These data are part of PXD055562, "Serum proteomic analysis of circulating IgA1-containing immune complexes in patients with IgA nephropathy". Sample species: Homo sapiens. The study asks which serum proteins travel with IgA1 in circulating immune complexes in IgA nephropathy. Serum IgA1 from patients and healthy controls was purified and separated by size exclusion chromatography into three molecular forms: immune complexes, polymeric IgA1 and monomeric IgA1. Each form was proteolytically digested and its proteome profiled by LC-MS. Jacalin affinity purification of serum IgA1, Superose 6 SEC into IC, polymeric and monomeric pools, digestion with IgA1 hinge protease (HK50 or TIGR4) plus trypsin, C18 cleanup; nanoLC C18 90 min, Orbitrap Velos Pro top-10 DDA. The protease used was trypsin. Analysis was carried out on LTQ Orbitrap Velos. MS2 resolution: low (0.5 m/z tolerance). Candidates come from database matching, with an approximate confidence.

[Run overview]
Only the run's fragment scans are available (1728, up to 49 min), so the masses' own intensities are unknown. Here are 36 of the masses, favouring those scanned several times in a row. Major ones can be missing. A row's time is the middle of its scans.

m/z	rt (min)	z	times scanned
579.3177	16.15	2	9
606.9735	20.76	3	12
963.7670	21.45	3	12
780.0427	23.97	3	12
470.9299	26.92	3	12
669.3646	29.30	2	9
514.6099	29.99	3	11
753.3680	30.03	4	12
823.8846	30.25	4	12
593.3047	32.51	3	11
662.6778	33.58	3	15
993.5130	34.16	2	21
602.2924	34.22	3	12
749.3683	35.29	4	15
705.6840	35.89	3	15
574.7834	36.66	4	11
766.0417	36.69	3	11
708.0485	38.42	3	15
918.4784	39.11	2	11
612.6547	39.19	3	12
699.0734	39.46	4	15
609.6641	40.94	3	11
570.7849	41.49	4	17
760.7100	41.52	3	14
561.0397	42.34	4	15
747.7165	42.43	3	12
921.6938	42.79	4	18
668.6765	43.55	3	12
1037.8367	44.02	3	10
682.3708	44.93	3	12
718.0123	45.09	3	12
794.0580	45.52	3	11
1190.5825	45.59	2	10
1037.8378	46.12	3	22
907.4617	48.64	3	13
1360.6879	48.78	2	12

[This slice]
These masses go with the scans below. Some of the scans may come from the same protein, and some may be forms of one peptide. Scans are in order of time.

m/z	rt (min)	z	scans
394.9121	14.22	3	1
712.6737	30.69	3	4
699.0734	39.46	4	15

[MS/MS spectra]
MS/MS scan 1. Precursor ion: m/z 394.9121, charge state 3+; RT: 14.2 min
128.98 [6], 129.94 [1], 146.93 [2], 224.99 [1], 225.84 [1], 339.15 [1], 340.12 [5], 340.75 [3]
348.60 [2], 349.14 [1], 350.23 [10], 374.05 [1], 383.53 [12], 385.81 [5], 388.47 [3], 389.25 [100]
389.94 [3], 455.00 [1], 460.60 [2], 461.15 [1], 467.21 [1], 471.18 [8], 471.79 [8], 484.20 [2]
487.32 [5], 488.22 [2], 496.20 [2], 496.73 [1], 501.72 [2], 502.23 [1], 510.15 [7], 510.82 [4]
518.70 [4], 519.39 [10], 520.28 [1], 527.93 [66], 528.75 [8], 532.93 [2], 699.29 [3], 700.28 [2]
Fragment annotation:
| m/z | ion |
|---|---|
| 389.25 | y3 |
| 527.93 | y9 2+ |
Proposed peptide: QVIINLINQK (confidence 45%)

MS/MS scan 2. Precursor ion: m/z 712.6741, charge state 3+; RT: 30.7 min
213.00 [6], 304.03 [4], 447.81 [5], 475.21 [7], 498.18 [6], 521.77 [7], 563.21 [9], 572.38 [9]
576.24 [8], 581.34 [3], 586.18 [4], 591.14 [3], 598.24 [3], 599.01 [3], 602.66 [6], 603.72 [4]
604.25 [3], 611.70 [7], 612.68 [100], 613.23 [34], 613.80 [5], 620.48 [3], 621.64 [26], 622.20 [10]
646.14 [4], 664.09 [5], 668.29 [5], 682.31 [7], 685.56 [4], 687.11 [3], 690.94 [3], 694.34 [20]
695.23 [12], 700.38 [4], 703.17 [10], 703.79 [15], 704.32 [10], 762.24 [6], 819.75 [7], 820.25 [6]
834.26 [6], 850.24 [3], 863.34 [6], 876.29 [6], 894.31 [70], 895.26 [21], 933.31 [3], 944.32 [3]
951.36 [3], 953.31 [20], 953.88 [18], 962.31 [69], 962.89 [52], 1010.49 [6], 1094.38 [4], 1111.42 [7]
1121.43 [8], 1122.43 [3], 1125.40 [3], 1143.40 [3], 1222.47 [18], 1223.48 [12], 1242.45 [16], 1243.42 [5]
Fragment annotation:
| m/z | ion |
|---|---|
| 213.00 | y2 |
| 521.77 | b9 2+ |
| 563.21 | b10-H2O 2+ |
| 572.38 | b10 2+ |
| 612.68 | b11-H2O 2+ |
| 613.23 | b5 |
| 621.64 | b11 2+ |
| 682.31 | b6-H2O |
| 694.34 | y7 |
| 695.23 | y7 iso1 |
| 700.38 | b6 |
| 819.75 | b15 2+ |
| 876.29 | y9-H2O |
| 894.31 | y9 |
| 895.26 | y9 iso1 |
| 953.31 | b18-H2O 2+ |
| 962.31 | b18 2+ |
| 1094.38 | y11 |
| 1125.40 | b10-H2O |
| 1143.40 | b10 |
| 1242.45 | b11 |
| 1243.42 | b11 iso1 |
Proposed peptide: HYTNPSQDVTVPCPVPSTPP (confidence 90%)

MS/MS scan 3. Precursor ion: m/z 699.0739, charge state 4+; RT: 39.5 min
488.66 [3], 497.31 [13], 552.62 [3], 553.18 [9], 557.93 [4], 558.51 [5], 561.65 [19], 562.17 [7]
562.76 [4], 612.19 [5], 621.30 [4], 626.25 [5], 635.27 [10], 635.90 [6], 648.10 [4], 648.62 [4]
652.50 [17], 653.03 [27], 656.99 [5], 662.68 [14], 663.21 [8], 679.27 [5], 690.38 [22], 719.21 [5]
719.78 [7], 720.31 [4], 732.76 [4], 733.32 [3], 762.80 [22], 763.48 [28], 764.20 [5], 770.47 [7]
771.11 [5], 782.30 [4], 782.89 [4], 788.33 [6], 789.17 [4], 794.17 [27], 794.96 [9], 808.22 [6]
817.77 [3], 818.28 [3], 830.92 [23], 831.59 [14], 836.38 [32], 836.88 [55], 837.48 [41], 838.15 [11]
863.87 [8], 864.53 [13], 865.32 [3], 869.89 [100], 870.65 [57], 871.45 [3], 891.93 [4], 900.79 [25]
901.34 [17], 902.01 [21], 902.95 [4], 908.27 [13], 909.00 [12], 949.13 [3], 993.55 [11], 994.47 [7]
Fragment annotation:
| m/z | ion |
|---|---|
| 497.31 | b10 2+ |
| 561.65 | b11 2+ |
| 635.27 | b12 2+ |
| 679.27 | b7 |
| 762.80 | y13 2+ |
| 794.17 | y21 3+ |
| 808.22 | b8 |
| 836.38 | y14 2+ |
| 837.48 | b16 2+ |
| 869.89 | y23 3+ |
| 900.79 | y15 2+ |
| 908.27 | y7 or y24 3+ |
| 993.55 | y17 2+ or b10 |
Proposed peptide: ADVQAHGEGQEFSITCLVDEEEMKK (confidence 99%)

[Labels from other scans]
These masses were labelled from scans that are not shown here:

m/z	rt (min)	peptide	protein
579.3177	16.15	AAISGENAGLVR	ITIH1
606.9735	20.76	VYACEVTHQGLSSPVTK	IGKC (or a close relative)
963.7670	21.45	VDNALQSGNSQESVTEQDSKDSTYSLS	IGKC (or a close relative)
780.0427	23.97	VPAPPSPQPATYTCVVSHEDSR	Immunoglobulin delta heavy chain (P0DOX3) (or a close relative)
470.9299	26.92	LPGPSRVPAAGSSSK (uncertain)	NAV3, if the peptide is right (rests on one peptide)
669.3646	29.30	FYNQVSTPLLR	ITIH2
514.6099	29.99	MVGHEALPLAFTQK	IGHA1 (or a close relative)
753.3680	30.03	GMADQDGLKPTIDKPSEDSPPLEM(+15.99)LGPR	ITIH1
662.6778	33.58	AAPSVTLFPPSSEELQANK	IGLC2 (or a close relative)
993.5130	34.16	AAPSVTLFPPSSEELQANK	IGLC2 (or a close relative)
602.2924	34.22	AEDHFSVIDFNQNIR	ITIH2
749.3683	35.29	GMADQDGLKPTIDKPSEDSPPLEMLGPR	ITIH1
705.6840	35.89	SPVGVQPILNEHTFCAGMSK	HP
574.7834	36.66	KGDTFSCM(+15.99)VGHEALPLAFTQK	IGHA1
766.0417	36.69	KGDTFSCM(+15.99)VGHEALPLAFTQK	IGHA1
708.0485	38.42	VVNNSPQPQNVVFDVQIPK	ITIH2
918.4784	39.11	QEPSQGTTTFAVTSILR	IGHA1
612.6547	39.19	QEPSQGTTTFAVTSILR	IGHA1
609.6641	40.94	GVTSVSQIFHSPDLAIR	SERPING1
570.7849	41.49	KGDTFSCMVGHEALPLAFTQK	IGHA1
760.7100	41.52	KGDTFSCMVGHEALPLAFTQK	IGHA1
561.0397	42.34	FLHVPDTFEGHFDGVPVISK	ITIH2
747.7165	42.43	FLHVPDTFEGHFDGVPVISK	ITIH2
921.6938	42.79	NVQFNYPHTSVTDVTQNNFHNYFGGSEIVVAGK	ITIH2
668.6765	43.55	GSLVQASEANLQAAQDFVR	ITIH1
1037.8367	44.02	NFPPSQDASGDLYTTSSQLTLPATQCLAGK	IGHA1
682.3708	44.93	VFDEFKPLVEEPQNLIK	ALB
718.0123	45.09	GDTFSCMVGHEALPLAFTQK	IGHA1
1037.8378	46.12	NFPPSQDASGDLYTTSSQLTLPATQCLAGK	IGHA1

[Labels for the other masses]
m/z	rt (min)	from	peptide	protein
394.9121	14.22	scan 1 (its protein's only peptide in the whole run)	QVIINLINQK (only a guess)	SACM1L, if the peptide is right (rests on one peptide)
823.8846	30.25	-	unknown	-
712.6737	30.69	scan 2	HYTNPSQDVTVPCPVPSTPP	IGHA1
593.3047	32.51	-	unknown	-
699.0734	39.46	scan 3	ADVQAHGEGQEFSITCLVDEEEMKK	ITIH1
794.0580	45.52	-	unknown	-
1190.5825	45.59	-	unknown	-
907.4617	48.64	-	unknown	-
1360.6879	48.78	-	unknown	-